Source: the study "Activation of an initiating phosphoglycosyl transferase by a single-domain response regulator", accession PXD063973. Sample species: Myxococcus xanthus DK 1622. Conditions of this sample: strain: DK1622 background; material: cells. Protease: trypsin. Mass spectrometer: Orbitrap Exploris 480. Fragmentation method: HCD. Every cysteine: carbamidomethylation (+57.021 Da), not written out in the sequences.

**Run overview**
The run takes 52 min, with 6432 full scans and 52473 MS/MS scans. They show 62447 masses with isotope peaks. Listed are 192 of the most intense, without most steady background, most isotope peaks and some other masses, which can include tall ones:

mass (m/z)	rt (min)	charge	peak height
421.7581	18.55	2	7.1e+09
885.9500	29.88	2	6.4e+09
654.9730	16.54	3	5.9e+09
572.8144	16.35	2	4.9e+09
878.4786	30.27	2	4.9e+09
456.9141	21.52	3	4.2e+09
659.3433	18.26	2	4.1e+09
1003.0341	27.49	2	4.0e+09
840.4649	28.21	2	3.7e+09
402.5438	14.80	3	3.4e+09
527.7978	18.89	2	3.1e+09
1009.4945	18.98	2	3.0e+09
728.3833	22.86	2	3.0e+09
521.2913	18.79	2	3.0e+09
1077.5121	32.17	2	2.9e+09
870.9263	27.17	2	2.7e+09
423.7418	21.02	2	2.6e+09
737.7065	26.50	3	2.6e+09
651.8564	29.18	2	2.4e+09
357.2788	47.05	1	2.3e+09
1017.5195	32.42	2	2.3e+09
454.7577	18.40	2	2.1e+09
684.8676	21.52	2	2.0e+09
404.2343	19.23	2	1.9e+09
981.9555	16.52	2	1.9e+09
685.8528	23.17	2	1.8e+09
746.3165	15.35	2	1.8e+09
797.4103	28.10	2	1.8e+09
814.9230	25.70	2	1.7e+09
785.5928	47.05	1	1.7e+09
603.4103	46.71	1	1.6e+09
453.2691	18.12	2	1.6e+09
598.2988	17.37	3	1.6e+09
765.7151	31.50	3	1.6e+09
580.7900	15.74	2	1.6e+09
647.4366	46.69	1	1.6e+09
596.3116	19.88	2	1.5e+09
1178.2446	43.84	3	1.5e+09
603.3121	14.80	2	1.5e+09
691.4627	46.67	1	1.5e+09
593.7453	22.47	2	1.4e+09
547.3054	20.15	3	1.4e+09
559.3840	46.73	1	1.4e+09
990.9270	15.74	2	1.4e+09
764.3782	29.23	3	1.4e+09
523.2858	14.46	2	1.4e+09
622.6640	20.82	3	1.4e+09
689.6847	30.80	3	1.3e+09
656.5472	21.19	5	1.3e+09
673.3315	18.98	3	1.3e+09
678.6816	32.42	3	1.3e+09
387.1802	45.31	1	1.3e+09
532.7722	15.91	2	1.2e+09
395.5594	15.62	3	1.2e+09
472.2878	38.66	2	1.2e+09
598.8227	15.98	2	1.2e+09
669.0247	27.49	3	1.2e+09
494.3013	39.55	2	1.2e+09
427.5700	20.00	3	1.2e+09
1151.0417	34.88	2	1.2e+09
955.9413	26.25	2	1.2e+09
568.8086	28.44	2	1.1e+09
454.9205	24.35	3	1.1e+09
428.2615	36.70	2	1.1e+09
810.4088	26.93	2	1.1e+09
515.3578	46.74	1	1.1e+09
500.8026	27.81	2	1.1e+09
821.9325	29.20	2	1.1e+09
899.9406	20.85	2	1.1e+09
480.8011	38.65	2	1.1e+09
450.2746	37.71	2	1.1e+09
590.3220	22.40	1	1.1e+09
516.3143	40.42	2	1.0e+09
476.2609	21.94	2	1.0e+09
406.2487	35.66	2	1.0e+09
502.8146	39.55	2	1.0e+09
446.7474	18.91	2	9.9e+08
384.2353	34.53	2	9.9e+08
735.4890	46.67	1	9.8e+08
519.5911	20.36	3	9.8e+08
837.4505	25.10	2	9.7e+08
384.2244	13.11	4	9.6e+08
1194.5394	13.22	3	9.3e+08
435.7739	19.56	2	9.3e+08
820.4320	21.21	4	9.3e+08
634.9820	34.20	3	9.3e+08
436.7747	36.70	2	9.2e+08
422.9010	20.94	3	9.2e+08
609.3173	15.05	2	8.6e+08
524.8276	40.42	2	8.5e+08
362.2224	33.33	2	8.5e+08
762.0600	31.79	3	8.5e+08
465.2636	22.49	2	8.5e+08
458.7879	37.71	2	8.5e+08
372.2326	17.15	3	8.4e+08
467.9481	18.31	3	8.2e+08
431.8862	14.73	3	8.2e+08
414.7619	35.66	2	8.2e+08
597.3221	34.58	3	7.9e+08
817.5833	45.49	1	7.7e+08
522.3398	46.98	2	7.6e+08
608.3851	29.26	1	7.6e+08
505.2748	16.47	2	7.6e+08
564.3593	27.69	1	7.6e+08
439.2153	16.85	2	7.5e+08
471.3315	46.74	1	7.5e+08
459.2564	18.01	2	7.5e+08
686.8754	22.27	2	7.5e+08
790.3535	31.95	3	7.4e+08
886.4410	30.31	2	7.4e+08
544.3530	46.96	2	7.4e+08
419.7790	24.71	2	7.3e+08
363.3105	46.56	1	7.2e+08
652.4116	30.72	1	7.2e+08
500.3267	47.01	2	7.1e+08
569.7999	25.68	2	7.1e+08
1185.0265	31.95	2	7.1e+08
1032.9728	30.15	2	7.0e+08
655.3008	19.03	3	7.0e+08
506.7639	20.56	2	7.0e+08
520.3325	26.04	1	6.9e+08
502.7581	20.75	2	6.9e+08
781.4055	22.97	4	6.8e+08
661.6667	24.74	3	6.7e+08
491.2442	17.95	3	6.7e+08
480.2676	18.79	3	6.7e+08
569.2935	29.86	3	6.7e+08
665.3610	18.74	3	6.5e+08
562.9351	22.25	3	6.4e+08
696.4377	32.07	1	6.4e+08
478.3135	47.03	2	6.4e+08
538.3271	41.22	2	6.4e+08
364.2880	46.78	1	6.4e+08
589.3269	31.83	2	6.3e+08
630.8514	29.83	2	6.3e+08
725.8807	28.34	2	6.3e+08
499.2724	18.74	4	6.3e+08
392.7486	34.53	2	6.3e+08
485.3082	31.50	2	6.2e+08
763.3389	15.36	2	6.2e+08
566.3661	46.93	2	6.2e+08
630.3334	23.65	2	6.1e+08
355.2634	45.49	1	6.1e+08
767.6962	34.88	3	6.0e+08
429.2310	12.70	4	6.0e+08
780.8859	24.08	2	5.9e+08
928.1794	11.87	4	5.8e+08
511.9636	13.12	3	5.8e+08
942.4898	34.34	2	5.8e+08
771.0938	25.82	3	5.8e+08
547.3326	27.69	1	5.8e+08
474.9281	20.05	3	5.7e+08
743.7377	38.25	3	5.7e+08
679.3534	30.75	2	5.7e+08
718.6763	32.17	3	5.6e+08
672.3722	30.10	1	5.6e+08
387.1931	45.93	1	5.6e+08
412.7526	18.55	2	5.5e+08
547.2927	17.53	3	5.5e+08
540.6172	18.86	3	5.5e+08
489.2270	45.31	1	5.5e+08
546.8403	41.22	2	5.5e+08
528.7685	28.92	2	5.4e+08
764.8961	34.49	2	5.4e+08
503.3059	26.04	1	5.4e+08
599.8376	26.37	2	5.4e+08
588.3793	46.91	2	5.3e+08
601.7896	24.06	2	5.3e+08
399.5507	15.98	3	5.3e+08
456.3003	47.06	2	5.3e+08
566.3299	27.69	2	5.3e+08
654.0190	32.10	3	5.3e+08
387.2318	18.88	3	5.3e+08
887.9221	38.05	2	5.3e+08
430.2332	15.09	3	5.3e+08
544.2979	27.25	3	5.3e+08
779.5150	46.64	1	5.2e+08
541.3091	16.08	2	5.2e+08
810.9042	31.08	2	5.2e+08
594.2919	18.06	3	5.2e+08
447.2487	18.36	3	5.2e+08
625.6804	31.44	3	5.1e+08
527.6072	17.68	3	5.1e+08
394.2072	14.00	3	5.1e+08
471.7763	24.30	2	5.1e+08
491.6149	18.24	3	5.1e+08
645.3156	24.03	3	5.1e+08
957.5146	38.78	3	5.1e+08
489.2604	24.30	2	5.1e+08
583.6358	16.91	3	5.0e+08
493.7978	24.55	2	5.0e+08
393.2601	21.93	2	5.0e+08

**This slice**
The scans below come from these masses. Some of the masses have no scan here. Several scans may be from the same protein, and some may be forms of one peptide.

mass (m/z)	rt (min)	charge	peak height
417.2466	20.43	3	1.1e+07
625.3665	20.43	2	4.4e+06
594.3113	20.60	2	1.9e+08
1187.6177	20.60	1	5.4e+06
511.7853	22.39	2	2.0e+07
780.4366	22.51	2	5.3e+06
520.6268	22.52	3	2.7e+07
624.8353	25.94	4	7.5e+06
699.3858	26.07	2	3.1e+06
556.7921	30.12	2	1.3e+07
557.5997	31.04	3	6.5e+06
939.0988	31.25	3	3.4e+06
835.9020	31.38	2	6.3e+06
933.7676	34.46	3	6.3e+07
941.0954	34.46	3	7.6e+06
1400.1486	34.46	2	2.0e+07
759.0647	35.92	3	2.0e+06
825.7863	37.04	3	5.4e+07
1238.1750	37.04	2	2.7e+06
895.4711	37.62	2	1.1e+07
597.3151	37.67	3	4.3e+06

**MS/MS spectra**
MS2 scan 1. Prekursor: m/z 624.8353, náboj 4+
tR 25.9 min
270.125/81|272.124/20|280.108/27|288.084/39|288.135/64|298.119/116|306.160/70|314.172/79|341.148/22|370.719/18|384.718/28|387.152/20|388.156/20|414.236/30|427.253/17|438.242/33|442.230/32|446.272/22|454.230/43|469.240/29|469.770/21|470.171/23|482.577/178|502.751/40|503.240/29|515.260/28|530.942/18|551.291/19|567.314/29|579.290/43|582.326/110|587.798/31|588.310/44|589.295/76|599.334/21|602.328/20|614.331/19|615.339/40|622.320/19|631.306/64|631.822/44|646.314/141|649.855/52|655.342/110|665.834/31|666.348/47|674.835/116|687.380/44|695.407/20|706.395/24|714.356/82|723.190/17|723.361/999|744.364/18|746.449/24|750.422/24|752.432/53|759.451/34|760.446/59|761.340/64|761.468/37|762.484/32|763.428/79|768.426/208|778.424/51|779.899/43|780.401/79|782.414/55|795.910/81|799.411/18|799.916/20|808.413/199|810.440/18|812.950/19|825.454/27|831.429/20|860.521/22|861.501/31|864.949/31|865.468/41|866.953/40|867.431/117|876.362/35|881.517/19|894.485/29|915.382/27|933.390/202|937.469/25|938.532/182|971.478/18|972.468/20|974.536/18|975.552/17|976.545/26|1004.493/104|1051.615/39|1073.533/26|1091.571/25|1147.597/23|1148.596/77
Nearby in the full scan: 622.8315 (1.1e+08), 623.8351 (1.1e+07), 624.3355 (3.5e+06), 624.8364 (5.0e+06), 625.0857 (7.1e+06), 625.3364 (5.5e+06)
Hits:
- SVKPGDALIGLPSSGLHSNGYSLAR | high, 99%
Peak identities:
272.124,int PSS
341.148,int PGDA
384.718,b8²⁺
442.230,int PSSGL
446.272,y4
454.230,int PGDAL
469.770,b10²⁺
482.577,y14³⁺
502.751,y9²⁺
567.314,int PGDALI
579.290,y11-NH3²⁺
587.798,y11²⁺
622.320,y12-H2O²⁺
655.342,b7
665.834,y13-H2O²⁺
674.835,y13²⁺
714.356,y14-H2O²⁺
723.361,y14²⁺
750.422,b8-H2O
768.426,b8
779.899,y15²⁺
780.401,y7
799.411,y16-H2O²⁺
799.916,y16-H2O²⁺ iso1
808.413,y16²⁺
864.949,y17²⁺
867.431,y8
881.517,b9
938.532,b10
1004.493,y9
1051.615,b11
1091.571,y22²⁺

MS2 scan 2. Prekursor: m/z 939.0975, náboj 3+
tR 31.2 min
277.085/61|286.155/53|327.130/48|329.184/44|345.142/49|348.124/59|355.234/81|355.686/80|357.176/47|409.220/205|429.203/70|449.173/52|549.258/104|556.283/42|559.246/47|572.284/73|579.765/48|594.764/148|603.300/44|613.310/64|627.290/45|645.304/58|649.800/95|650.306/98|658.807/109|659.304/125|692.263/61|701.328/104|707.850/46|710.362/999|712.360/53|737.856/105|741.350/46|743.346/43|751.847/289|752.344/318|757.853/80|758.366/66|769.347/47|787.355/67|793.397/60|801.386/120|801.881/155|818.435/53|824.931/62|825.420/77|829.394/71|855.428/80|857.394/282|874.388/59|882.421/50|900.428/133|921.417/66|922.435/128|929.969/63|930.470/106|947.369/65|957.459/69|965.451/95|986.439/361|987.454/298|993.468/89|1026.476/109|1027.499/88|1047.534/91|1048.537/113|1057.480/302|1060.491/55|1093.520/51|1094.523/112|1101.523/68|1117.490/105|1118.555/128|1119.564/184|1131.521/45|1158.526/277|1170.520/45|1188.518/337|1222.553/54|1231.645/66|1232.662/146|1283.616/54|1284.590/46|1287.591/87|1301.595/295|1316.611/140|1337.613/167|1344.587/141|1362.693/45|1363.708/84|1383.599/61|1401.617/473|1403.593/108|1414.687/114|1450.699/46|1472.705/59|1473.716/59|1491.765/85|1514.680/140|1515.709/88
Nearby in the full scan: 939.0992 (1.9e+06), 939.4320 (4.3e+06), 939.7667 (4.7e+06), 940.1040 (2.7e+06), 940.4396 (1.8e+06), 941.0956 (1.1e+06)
Hits:
- GIALGCEQAGCALLGGETAEM(ox)PGFYAR | high, 99%
Peak identities:
277.085,int EM(ox)
345.142,int GGET
348.124,int AEM(ox)
355.234,b4
355.686,y6²⁺
357.176,int LGGE
409.220,y3
429.203,y7²⁺
449.173,int TAEM(ox)
556.283,y4
572.284,b6
579.765,y10²⁺
613.310,y5
701.328,b7
710.362,y6
757.853,y14²⁺
793.397,y7-CH4SO
829.394,b8
857.394,y7
882.421,b9-H2O
900.428,b9
921.417,y17-NH3²⁺
957.459,b10
986.439,y8
1057.480,y9
1094.523,y10-CH4SO
1117.490,b11
1158.526,y10
1170.520,b12-H2O
1188.518,b12
1284.590,b13-NH3
1301.595,b13
1337.613,y13-CH4SO
1344.587,y12
1383.599,y13-H2O
1401.617,y13
1414.687,b14
1450.699,y14-CH4SO
1514.680,y14
Apparently also in the isolation window: ISGQGAMLATELTLEDAR/2 at m/z 938.48, with b7 645.304, b10 930.470, y9 1047.534, y12 1362.693

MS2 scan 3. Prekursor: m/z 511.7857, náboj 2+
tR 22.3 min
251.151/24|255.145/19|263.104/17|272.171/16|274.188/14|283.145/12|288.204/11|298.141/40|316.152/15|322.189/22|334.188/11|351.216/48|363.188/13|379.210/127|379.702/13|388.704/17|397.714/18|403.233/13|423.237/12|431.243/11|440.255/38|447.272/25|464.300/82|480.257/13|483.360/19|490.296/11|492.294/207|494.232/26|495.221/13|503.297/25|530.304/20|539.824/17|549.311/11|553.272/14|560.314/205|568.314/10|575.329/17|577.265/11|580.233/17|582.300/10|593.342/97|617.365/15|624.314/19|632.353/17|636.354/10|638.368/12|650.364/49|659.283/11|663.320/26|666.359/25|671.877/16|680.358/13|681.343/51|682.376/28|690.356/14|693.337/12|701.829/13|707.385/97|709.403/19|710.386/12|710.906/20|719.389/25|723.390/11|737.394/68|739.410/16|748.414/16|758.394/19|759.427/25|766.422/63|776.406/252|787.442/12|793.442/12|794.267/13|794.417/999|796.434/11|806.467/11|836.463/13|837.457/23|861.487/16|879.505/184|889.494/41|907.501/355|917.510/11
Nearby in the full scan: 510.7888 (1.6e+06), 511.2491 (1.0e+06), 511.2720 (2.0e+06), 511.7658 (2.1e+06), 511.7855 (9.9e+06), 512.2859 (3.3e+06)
Hits:
- GLAHITGSGIP | high, 99%
Peak identities:
251.151,int HI
322.189,int LAH
351.216,a4
379.210,b4
388.704,b9-H2O²⁺
397.714,b9²⁺
423.237,int AHIT
464.300,a5
492.294,b5
575.329,b6-H2O
593.342,b6
632.353,b7-H2O
650.364,b7
709.403,a8
719.389,b8-H2O
737.394,b8
766.422,a9
776.406,b9-H2O
794.417,b9
879.505,a10
889.494,b10-H2O
907.501,b10

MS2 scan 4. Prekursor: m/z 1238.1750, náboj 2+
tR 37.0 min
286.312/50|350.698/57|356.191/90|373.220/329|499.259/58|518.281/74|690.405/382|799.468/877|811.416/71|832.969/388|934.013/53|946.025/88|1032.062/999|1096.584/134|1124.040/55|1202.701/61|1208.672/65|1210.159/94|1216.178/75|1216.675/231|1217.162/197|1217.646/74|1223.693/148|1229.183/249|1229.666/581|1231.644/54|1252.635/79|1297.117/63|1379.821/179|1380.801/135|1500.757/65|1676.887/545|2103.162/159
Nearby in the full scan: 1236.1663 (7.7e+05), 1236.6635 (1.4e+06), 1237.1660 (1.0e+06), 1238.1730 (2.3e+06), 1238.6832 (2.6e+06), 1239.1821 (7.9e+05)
Hits:
- LALDATPEGLDRPLVDALLEPTR | fairly high, 90%
Peak identities:
356.191,y3-NH3
373.220,y3
690.405,y12²⁺
799.468,y7
811.416,b8
832.969,y15²⁺
946.025,y17²⁺
1032.062,y19²⁺
1223.693,y11
1229.183,precursor-H2O²⁺
1229.666,precursor-NH3²⁺
1252.635,b12
1379.821,y12
1676.887,b16
2103.162,b20

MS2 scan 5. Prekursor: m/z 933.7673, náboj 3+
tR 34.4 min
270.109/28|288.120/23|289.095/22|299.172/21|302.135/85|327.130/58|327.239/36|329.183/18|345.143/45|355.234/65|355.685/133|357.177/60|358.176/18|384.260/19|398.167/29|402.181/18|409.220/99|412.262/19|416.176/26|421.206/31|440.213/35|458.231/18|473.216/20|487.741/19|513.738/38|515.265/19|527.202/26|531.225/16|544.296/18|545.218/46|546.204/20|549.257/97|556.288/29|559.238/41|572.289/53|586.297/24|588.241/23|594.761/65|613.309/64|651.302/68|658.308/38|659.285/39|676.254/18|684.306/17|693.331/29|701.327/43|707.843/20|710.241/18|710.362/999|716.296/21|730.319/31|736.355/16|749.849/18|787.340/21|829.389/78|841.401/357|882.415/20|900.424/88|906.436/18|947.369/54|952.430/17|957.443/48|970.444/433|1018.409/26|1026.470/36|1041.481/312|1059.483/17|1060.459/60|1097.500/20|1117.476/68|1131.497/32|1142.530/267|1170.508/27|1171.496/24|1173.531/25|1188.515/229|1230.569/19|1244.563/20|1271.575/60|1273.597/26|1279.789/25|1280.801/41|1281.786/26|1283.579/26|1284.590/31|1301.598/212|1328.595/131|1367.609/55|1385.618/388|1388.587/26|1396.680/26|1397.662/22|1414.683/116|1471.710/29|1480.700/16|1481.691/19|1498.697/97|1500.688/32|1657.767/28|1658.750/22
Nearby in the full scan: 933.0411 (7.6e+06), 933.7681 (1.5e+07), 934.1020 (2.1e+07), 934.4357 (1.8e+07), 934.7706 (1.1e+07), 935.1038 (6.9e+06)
Compared with scan 2, this peptide measures about 15.99 Da lighter. Recurring here: scan 2's b12, b13, b14, y3, y4, y5, y6 and y6²⁺. Shifted by that mass, divided by the ion's charge: that scan's y7 to 841.401, y7²⁺ to 421.206, y8 to 970.444, y9 to 1041.481, y10 to 1142.530.
Hits:
- GIALGCEQAGCALLGGETAEMPGFYAR | high, 99%
Peak identities:
270.109,int GET-H2O
288.120,int GET
289.095,int AGC
302.135,int ETA
327.239,a4
345.143,int GGET
355.234,b4
355.685,y6²⁺
357.177,int LGGE
402.181,int ALGC
409.220,y3
421.206,y7²⁺
556.288,y4
572.289,b6
613.309,y5
684.306,y13-H2O²⁺
693.331,y6-NH3
701.327,b7
710.362,y6
749.849,y14²⁺
829.389,b8
841.401,y7
882.415,b9-H2O
900.424,b9
952.430,y8-H2O
957.443,b10
970.444,y8
1041.481,y9
1117.476,b11
1142.530,y10
1170.508,b12-H2O
1171.496,b12-NH3
1188.515,b12
1271.575,y11
1273.597,a13
1283.579,b13-H2O
1284.590,b13-H2O iso1
1301.598,b13
1328.595,y12
1367.609,y13-H2O
1385.618,y13
1396.680,b14-H2O
1397.662,b14-NH3
1414.683,b14
1471.710,b15
1480.700,y14-H2O
1481.691,y14-H2O iso1
1498.697,y14
1657.767,b17

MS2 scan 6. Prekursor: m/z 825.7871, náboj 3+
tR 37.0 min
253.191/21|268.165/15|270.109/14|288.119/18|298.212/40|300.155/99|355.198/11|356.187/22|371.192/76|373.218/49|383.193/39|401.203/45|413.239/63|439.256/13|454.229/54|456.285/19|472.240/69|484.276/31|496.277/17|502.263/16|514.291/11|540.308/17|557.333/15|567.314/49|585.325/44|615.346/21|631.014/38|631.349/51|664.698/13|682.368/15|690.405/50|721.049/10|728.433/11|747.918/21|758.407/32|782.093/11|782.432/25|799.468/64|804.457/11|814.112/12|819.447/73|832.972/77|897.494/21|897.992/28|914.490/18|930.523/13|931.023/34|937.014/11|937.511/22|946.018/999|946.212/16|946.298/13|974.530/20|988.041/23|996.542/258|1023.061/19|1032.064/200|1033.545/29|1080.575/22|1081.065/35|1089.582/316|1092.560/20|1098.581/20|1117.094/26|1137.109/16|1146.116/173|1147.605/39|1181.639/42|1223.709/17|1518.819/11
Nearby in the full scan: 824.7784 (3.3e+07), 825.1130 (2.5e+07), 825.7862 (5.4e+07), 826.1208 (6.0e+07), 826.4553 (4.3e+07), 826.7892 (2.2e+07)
Same neutral mass as scan 4, at another charge and at about the same time. Recurring here: that scan's y3, y7, y11, y12²⁺, y15²⁺, y17²⁺ and y19²⁺.
Hits:
- LALDATPEGLDRPLVDALLEPTR | high, 99%
Peak identities:
270.109,int DAT-H2O
288.119,int DAT
298.212,b3
300.155,int ALD
371.192,int ALDA
373.218,y3
401.203,int LDAT
413.239,b4
456.285,a5
484.276,b5
496.277,int PLVDA
502.263,y4
557.333,a6
567.314,b6-H2O
585.325,b6
615.346,y5
690.405,y12²⁺
728.433,y6
747.918,y13²⁺
782.432,y7-NH3
799.468,y7
804.457,y14²⁺
832.972,y15²⁺
897.494,y16²⁺
897.992,y16²⁺ iso1
914.490,y8
937.014,y17-H2O²⁺
937.511,y17-NH3²⁺
946.018,y17²⁺
996.542,y18²⁺
1023.061,y19-H2O²⁺
1032.064,y19²⁺
1080.575,y20-H2O²⁺
1081.065,y20-NH3²⁺
1089.582,y20²⁺
1137.109,y21-H2O²⁺
1146.116,y21²⁺
1181.639,y22²⁺
1223.709,y11

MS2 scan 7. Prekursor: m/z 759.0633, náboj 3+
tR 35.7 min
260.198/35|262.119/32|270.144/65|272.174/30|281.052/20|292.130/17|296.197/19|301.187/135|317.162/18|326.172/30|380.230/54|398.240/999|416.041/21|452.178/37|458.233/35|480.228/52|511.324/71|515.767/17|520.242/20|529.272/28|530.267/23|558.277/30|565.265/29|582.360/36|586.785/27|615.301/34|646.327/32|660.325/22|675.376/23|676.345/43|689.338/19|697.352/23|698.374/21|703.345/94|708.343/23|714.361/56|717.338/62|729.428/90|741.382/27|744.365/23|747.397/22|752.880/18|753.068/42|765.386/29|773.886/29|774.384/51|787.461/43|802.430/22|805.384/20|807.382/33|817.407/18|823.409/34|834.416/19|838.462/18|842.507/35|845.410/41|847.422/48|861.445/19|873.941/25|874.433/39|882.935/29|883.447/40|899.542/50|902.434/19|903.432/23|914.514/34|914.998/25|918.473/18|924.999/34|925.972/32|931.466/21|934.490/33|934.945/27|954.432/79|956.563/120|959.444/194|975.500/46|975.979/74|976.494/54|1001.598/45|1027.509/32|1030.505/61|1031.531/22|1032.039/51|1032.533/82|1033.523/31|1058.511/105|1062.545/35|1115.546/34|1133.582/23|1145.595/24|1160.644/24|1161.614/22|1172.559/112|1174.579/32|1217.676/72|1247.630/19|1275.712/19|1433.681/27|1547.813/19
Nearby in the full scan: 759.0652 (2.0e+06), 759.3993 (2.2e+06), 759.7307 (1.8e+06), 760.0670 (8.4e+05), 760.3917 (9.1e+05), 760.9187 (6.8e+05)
Hits:
- TMRPEVMGGVGGFGGLFALPPGK | high, 99%
Peak identities:
262.119,int GGF
301.187,y3
326.172,int PEV
380.230,y4-H2O
398.240,y4
480.228,b9²⁺
511.324,y5
558.277,b11²⁺
582.360,y6
586.785,b12²⁺
615.301,b5
660.325,b13²⁺
708.343,b15-H2O²⁺
714.361,b6
717.338,b15²⁺
729.428,y7
753.068,precursor-H2O³⁺
773.886,b16²⁺
774.384,b16²⁺ iso1
817.407,a7
842.507,y8
845.410,b7
847.422,b17²⁺
873.941,b18-H2O²⁺
874.433,b18-NH3²⁺
882.935,b18²⁺
899.542,y9
902.434,b8
956.563,y10
959.444,b9
1027.509,b21-H2O²⁺
1058.511,b10
1115.546,b11
1160.644,y12
1172.559,b12
1217.676,y13
1433.681,b15

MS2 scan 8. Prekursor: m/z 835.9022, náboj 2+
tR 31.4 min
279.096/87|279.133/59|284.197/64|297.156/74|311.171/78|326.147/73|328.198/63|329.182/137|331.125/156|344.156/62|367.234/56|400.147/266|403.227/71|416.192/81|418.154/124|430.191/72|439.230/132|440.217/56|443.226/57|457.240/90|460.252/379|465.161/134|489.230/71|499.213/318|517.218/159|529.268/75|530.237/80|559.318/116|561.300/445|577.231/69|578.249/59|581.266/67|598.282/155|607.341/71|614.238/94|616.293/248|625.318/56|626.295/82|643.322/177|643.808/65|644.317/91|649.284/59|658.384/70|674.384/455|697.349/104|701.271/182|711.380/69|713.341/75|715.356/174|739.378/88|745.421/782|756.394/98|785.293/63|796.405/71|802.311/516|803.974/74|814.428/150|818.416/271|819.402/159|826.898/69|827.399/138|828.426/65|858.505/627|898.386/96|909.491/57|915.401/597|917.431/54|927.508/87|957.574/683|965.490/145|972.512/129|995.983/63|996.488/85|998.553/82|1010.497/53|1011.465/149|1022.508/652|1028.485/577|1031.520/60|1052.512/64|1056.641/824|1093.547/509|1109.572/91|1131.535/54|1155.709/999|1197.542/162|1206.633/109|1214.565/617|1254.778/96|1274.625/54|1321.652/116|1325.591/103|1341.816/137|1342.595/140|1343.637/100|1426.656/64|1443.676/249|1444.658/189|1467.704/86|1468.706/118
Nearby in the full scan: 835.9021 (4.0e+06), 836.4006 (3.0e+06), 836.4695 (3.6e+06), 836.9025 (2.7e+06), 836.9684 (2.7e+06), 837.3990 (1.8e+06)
Hits:
- GEYDLAGFCVGVVER | fairly high, 85%
- GEYDLAGFCVVGVER | very low, 5%
Two adjacent residues could be the other way round.
Peak identities (first sequence):
403.227,y3
465.161,b4
559.318,y5
578.249,b5
649.284,b6
658.384,y6
818.416,y7
826.898,precursor-H2O²⁺
965.490,y8
1022.508,y9
1093.547,y10
1206.633,y11
1321.652,y12
1467.704,y13-NH3
1468.706,y13-NH3 iso1
Apparently also in the isolation window: SDQSVVVVLAITPTSR/2 at m/z 836.47, with b3 331.125, b4 418.154, y4 460.252, y5 561.300, b6 616.293, y6 674.384, y7 745.421, b8 814.428, y8 858.505, y9 957.574, b10 998.553, y10 1056.641, y11 1155.709, y12 1254.778, y13 1341.816

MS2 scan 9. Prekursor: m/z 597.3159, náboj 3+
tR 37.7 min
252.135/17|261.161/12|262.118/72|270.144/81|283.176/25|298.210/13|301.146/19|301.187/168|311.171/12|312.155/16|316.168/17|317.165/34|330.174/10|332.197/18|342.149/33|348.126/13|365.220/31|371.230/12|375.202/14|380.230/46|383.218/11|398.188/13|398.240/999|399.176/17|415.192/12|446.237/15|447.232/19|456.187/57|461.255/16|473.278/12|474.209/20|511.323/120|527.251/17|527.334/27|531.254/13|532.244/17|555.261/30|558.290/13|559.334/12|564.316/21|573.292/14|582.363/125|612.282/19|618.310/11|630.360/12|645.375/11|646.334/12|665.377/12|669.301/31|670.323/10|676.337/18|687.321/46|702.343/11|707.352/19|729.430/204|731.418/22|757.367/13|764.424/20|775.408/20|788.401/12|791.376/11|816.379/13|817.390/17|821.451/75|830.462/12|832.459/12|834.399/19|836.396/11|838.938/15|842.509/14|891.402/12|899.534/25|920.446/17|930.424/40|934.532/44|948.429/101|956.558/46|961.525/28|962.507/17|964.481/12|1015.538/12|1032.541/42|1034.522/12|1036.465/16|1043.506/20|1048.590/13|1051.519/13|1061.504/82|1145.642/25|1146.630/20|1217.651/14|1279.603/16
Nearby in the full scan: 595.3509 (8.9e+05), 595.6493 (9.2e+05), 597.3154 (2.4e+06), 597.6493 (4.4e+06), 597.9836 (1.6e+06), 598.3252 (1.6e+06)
Compared with scan 7, this peptide measures about 485.24 Da lighter. The peaks in common include that scan's y4, y5, y6, y7, y8, y9, y10 and y13. Shifted by that mass: that scan's b9 to 474.209 (b5 here), b12 to 687.321 (b8 here), b15 to 948.429 (b11 here).
Hits:
- EVMGGVGGFGGLFALPPGK | high, 99%
Peak identities:
252.135,int PPG
261.161,int LF
262.118,int GGF
283.176,y6-NH3²⁺
301.187,y3
332.197,int LFA
342.149,b3-H2O
365.220,y7²⁺
375.202,int FGGL
380.230,y4-H2O
398.240,y4
399.176,b4-H2O
456.187,b5-H2O
474.209,b5
511.323,y5
555.261,b6-H2O
582.363,y6
612.282,b7-H2O
669.301,b8-H2O
687.321,b8
729.430,y7
816.379,b9-H2O
842.509,y8
891.402,b10
899.534,y9
930.424,b11-H2O
948.429,b11
956.558,y10
1043.506,b12-H2O
1061.504,b12
1217.651,y13
1279.603,b14

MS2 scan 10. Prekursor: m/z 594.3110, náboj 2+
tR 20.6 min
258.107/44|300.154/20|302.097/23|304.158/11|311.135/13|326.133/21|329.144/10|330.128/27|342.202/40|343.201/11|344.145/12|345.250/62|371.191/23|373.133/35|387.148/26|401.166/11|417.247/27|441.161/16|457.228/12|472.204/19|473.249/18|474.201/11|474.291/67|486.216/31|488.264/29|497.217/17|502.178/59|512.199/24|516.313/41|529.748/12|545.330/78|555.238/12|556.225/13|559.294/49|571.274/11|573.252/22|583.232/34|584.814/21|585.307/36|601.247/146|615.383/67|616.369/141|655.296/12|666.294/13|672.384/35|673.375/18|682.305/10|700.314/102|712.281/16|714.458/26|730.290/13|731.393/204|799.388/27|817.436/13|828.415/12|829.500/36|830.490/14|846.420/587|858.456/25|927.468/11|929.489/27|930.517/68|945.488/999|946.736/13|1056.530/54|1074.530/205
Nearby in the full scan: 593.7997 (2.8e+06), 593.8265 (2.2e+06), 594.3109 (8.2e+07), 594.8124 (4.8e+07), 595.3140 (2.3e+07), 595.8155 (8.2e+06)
Hits:
- LEVDDAAEVVK | high, 99%
Peak identities:
300.154,int AEV
302.097,int DDA
326.133,int EVD-H2O
330.128,int VDD
342.202,b3
344.145,int EVD
345.250,y3
371.191,int AAEV
373.133,int DDAA
387.148,int DAAE
401.166,int VDDA
457.228,b4
473.249,y9²⁺
474.291,y4
545.330,y5
585.307,precursor-H2O²⁺
616.369,y6
731.393,y7
828.415,y8-H2O
846.420,y8
945.488,y9
1056.530,y10-H2O
1074.530,y10
Apparently also in the isolation window: EQAWLAGAAGGR/2 at m/z 593.80, with b2 258.107, b3 329.144, y7 559.294, y9 858.456, y10 929.489

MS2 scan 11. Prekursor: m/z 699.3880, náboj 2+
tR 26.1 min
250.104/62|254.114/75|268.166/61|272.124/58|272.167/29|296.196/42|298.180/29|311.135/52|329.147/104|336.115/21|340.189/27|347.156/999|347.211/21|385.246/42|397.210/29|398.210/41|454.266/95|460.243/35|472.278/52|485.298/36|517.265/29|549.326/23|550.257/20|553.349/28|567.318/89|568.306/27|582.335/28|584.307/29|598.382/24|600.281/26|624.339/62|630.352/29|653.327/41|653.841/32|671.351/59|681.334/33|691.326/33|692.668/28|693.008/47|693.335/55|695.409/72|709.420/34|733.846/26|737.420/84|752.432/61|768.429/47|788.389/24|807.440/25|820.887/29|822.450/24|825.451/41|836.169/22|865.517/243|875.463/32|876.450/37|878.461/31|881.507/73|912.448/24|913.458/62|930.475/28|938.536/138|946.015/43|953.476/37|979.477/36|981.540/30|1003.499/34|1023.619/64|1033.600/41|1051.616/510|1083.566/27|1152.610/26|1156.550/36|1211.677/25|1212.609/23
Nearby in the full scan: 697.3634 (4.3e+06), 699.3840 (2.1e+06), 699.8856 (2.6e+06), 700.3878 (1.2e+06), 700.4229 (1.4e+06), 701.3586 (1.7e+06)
Against scan 1, this peptide measures about 1098.55 Da lighter. Recurring here: that scan's b8, b9, b10 and b11.
Hits:
- SVKPGDALIGLPSSG | high, 99%
Peak identities:
250.104,y3
254.114,int PSS-H2O
268.166,int GLP
272.124,int PSS
298.180,b3-NH3
329.147,y4-H2O
347.156,y4
460.243,y5
517.265,y6
567.318,int PGDALI
584.307,b6
630.352,y7
768.429,b8
881.507,b9
938.536,b10
1023.619,a11
1033.600,b11-H2O
1051.616,b11
1083.566,y12
1211.677,y13

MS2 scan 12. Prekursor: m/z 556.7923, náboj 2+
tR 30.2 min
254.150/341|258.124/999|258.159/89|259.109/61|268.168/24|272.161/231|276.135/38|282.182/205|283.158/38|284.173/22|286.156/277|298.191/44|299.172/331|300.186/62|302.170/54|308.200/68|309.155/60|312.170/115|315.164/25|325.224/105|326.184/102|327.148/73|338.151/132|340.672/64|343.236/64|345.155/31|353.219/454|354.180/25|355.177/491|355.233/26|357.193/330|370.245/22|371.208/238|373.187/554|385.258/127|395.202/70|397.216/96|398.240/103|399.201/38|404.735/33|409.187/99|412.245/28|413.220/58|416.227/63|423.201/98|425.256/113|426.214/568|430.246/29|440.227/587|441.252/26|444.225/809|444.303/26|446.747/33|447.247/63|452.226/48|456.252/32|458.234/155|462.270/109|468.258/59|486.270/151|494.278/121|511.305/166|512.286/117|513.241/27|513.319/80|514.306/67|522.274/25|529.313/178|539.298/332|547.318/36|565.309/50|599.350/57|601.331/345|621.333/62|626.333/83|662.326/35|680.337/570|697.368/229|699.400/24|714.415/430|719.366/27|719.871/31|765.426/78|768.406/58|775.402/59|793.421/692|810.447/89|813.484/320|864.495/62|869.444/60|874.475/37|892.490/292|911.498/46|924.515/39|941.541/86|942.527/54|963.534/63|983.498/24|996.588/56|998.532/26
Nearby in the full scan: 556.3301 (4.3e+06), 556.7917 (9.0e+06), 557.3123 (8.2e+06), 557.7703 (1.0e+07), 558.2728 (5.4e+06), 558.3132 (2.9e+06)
Hits:
- HGTVGIDLVAM | medium, 65%
Peak identities:
283.158,b6²⁺
340.672,b7²⁺
395.202,b4
397.216,b8²⁺
446.747,b9²⁺
452.226,b5
565.309,b6
662.326,b7-H2O
680.337,b7
765.426,a8
793.421,b8
864.495,a9
874.475,b9-H2O
892.490,b9
963.534,b10

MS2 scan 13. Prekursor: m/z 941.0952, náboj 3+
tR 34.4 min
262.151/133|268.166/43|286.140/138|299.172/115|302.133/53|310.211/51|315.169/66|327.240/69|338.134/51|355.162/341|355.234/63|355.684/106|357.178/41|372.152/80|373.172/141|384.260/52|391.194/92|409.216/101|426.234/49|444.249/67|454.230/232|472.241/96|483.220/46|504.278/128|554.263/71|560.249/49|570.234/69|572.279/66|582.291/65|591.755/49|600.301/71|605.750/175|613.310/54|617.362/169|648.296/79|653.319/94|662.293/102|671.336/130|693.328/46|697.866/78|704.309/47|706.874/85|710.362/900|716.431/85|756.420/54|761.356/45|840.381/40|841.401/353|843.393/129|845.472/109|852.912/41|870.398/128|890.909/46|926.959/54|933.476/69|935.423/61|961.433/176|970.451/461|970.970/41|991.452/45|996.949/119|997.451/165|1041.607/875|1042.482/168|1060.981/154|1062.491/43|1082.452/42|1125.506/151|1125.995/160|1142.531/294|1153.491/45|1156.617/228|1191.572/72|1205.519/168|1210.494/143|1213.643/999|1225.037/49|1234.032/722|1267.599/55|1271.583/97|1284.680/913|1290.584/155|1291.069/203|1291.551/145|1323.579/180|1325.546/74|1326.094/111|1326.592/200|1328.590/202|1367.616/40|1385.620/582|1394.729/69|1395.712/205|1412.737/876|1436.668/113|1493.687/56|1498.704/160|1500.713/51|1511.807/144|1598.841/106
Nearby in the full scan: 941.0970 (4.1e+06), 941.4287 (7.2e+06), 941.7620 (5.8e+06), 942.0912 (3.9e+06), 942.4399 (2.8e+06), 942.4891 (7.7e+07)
Hits: not identified

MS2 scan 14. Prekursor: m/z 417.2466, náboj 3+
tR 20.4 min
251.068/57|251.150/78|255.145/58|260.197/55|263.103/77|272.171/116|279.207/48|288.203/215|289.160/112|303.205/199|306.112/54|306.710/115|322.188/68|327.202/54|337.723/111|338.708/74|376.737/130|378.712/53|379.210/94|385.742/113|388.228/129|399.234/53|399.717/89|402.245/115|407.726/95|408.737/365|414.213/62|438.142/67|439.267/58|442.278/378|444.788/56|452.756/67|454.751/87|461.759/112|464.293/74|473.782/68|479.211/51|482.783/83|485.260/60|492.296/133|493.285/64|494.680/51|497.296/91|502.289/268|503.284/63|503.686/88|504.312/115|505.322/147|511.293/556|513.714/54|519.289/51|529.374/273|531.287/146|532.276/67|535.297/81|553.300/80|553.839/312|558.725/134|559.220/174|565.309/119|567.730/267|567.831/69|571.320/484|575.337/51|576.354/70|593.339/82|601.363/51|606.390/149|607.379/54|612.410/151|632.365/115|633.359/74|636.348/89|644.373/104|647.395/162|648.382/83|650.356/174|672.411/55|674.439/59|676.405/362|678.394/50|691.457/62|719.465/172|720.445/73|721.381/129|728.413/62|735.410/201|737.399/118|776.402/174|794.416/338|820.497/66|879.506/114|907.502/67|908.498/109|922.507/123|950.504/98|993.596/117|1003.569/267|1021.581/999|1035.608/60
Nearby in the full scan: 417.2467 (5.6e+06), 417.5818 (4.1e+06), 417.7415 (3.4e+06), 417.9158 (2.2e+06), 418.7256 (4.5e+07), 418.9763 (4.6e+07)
Against scan 3, the neutral mass is about 227.16 Da heavier. Moved by the same mass, divided by the ion's charge: scan 3's b5 to 719.465 (b7 here), b6 to 820.497 (b8 here), b9 to 1021.581 (b11 here), b9²⁺ to 511.293 (b11²⁺ here).
Hits:
- VKGLAHITGSGIP | high, 98%
Peak identities:
322.188,int LAH
379.210,int GLAH
402.245,b8-NH3²⁺
439.267,b9²⁺
473.782,b10-H2O²⁺
482.783,b10²⁺
502.289,b11-H2O²⁺
511.293,b11²⁺
531.287,y6
567.831,b12²⁺
644.373,y7
719.465,b7
820.497,b8
1003.569,b11-H2O
1021.581,b11

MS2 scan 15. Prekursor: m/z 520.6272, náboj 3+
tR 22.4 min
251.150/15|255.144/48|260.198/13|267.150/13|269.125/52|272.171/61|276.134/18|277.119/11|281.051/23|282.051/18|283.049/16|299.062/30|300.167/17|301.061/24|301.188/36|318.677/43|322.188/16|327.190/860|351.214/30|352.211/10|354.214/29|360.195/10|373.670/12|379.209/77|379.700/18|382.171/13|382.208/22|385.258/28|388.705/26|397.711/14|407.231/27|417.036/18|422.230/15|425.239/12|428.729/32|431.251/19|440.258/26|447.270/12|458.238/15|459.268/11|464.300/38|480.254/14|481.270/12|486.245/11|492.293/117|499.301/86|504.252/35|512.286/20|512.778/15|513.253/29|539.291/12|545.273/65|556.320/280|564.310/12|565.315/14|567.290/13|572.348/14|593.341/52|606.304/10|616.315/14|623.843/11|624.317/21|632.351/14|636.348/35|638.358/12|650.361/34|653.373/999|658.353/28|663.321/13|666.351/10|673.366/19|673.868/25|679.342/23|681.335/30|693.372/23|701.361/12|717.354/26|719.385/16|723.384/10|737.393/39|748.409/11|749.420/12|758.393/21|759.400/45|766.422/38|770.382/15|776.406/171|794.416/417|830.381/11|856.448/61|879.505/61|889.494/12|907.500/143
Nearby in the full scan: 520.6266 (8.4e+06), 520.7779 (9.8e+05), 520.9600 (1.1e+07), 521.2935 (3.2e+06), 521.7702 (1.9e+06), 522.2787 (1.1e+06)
Relative to scan 3, this peptide measures about 537.30 Da heavier. Shared peaks include that scan's b4, b5, b6, b7, b8, b9, b9²⁺ and b10.
Hits:
- GLAHITGSGIPGNLPR | high, 99%
Peak identities:
251.150,int HI
255.144,y2-NH3
269.125,int PGN
272.171,y2
318.677,y6-NH3²⁺
322.188,int LAH
327.190,y6²⁺
351.214,a4
360.195,b8-H2O²⁺
379.209,b4
382.208,int IPGN
385.258,y3
388.705,b9-H2O²⁺
397.711,b9²⁺
464.300,a5
492.293,b5
499.301,y4
539.291,y5-NH3
556.320,y5
593.341,b6
632.351,b7-H2O
636.348,y6-NH3
650.361,b7
653.373,y6
719.385,b8-H2O
737.393,b8
766.422,a9
776.406,b9-H2O
794.416,b9
879.505,a10
889.494,b10-H2O
907.500,b10

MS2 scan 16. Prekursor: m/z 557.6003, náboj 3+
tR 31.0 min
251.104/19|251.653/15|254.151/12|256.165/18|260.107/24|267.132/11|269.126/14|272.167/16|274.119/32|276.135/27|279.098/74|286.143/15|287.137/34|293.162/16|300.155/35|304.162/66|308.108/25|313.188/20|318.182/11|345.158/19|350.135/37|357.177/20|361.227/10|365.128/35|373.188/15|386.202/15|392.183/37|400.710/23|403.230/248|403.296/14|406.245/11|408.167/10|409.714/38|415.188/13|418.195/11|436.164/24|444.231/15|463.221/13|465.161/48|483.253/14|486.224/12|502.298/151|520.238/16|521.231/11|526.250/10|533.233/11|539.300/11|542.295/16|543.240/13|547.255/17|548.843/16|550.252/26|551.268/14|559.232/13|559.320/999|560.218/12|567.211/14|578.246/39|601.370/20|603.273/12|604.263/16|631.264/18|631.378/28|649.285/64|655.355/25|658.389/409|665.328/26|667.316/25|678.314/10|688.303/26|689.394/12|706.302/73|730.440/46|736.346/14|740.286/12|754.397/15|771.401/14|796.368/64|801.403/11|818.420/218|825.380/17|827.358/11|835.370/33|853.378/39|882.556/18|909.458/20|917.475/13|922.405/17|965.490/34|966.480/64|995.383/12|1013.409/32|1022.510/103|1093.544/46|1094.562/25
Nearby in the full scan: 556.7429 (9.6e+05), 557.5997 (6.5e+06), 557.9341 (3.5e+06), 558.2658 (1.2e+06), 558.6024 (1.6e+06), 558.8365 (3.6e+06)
The same neutral mass as scan 8, at another charge and at about the same time. Recurring here: scan 8's b6, y3, y5, y6, y7, y8, y9 and y10.
Hits:
- GEYDLAGFCVGVVER | high, 99%
Peak identities:
251.104,int YD-CO
251.653,y4²⁺
256.165,int VGV
260.107,int CV
276.135,int AGF
279.098,int YD
287.137,y2-NH3
300.155,int DLA
304.162,y2
308.108,int FC
350.135,b3
357.177,int DLAG
365.128,int GFC
386.202,y3-NH3
392.183,int YDL
400.710,y7-H2O²⁺
403.230,y3
409.714,y7²⁺
436.164,int AGFC
463.221,int YDLA
465.161,b4
502.298,y4
542.295,y5-NH3
550.252,a5
559.320,y5
578.246,b5
649.285,b6
658.389,y6
678.314,a7
706.302,b7
818.420,y7
825.380,a8
835.370,b8-H2O
853.378,b8
965.490,y8
1013.409,b9
1022.510,y9
1093.544,y10

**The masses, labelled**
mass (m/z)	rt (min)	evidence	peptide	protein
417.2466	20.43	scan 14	VKGLAHITGSGIP	purM
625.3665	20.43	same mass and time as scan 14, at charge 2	VKGLAHITGSGIP	purM
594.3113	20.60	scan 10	LEVDDAAEVVK	purM
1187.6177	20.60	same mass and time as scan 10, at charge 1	LEVDDAAEVVK	purM
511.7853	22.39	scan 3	GLAHITGSGIP	purM
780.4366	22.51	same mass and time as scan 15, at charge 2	GLAHITGSGIPGNLPR	purM
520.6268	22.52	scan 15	GLAHITGSGIPGNLPR	purM
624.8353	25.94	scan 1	SVKPGDALIGLPSSGLHSNGYSLAR	purM
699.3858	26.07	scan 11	SVKPGDALIGLPSSG	purM
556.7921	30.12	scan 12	HGTVGIDLVAM (uncertain)	purM, if the peptide is right
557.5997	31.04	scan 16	GEYDLAGFCVGVVER	purM
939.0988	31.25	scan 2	GIALGCEQAGCALLGGETAEM(ox)PGFYAR	purM
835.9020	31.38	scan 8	GEYDLAGFCVGVVER	purM
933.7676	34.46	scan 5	GIALGCEQAGCALLGGETAEMPGFYAR	purM
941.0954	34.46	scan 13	unlabelled	-
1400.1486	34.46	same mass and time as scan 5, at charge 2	GIALGCEQAGCALLGGETAEMPGFYAR	purM
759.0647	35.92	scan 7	TMRPEVMGGVGGFGGLFALPPGK	purM
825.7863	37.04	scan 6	LALDATPEGLDRPLVDALLEPTR	purM
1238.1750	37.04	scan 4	LALDATPEGLDRPLVDALLEPTR	purM
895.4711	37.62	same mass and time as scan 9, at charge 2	EVMGGVGGFGGLFALPPGK	purM
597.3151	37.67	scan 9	EVMGGVGGFGGLFALPPGK	purM

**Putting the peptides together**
- Scans 1, 2, 3, 4, 5, 6, 7, 8, 9, 10, 11, 14, 15 and 16: 11 peptides of Phosphoribosylformylglycinamidine cyclo-ligase (purM, Q1D8V5). These scans cover residues 29-51, 111-163, 171-195, 204-226 and 241-258 of its 345 residues. Scan 12 may belong here too.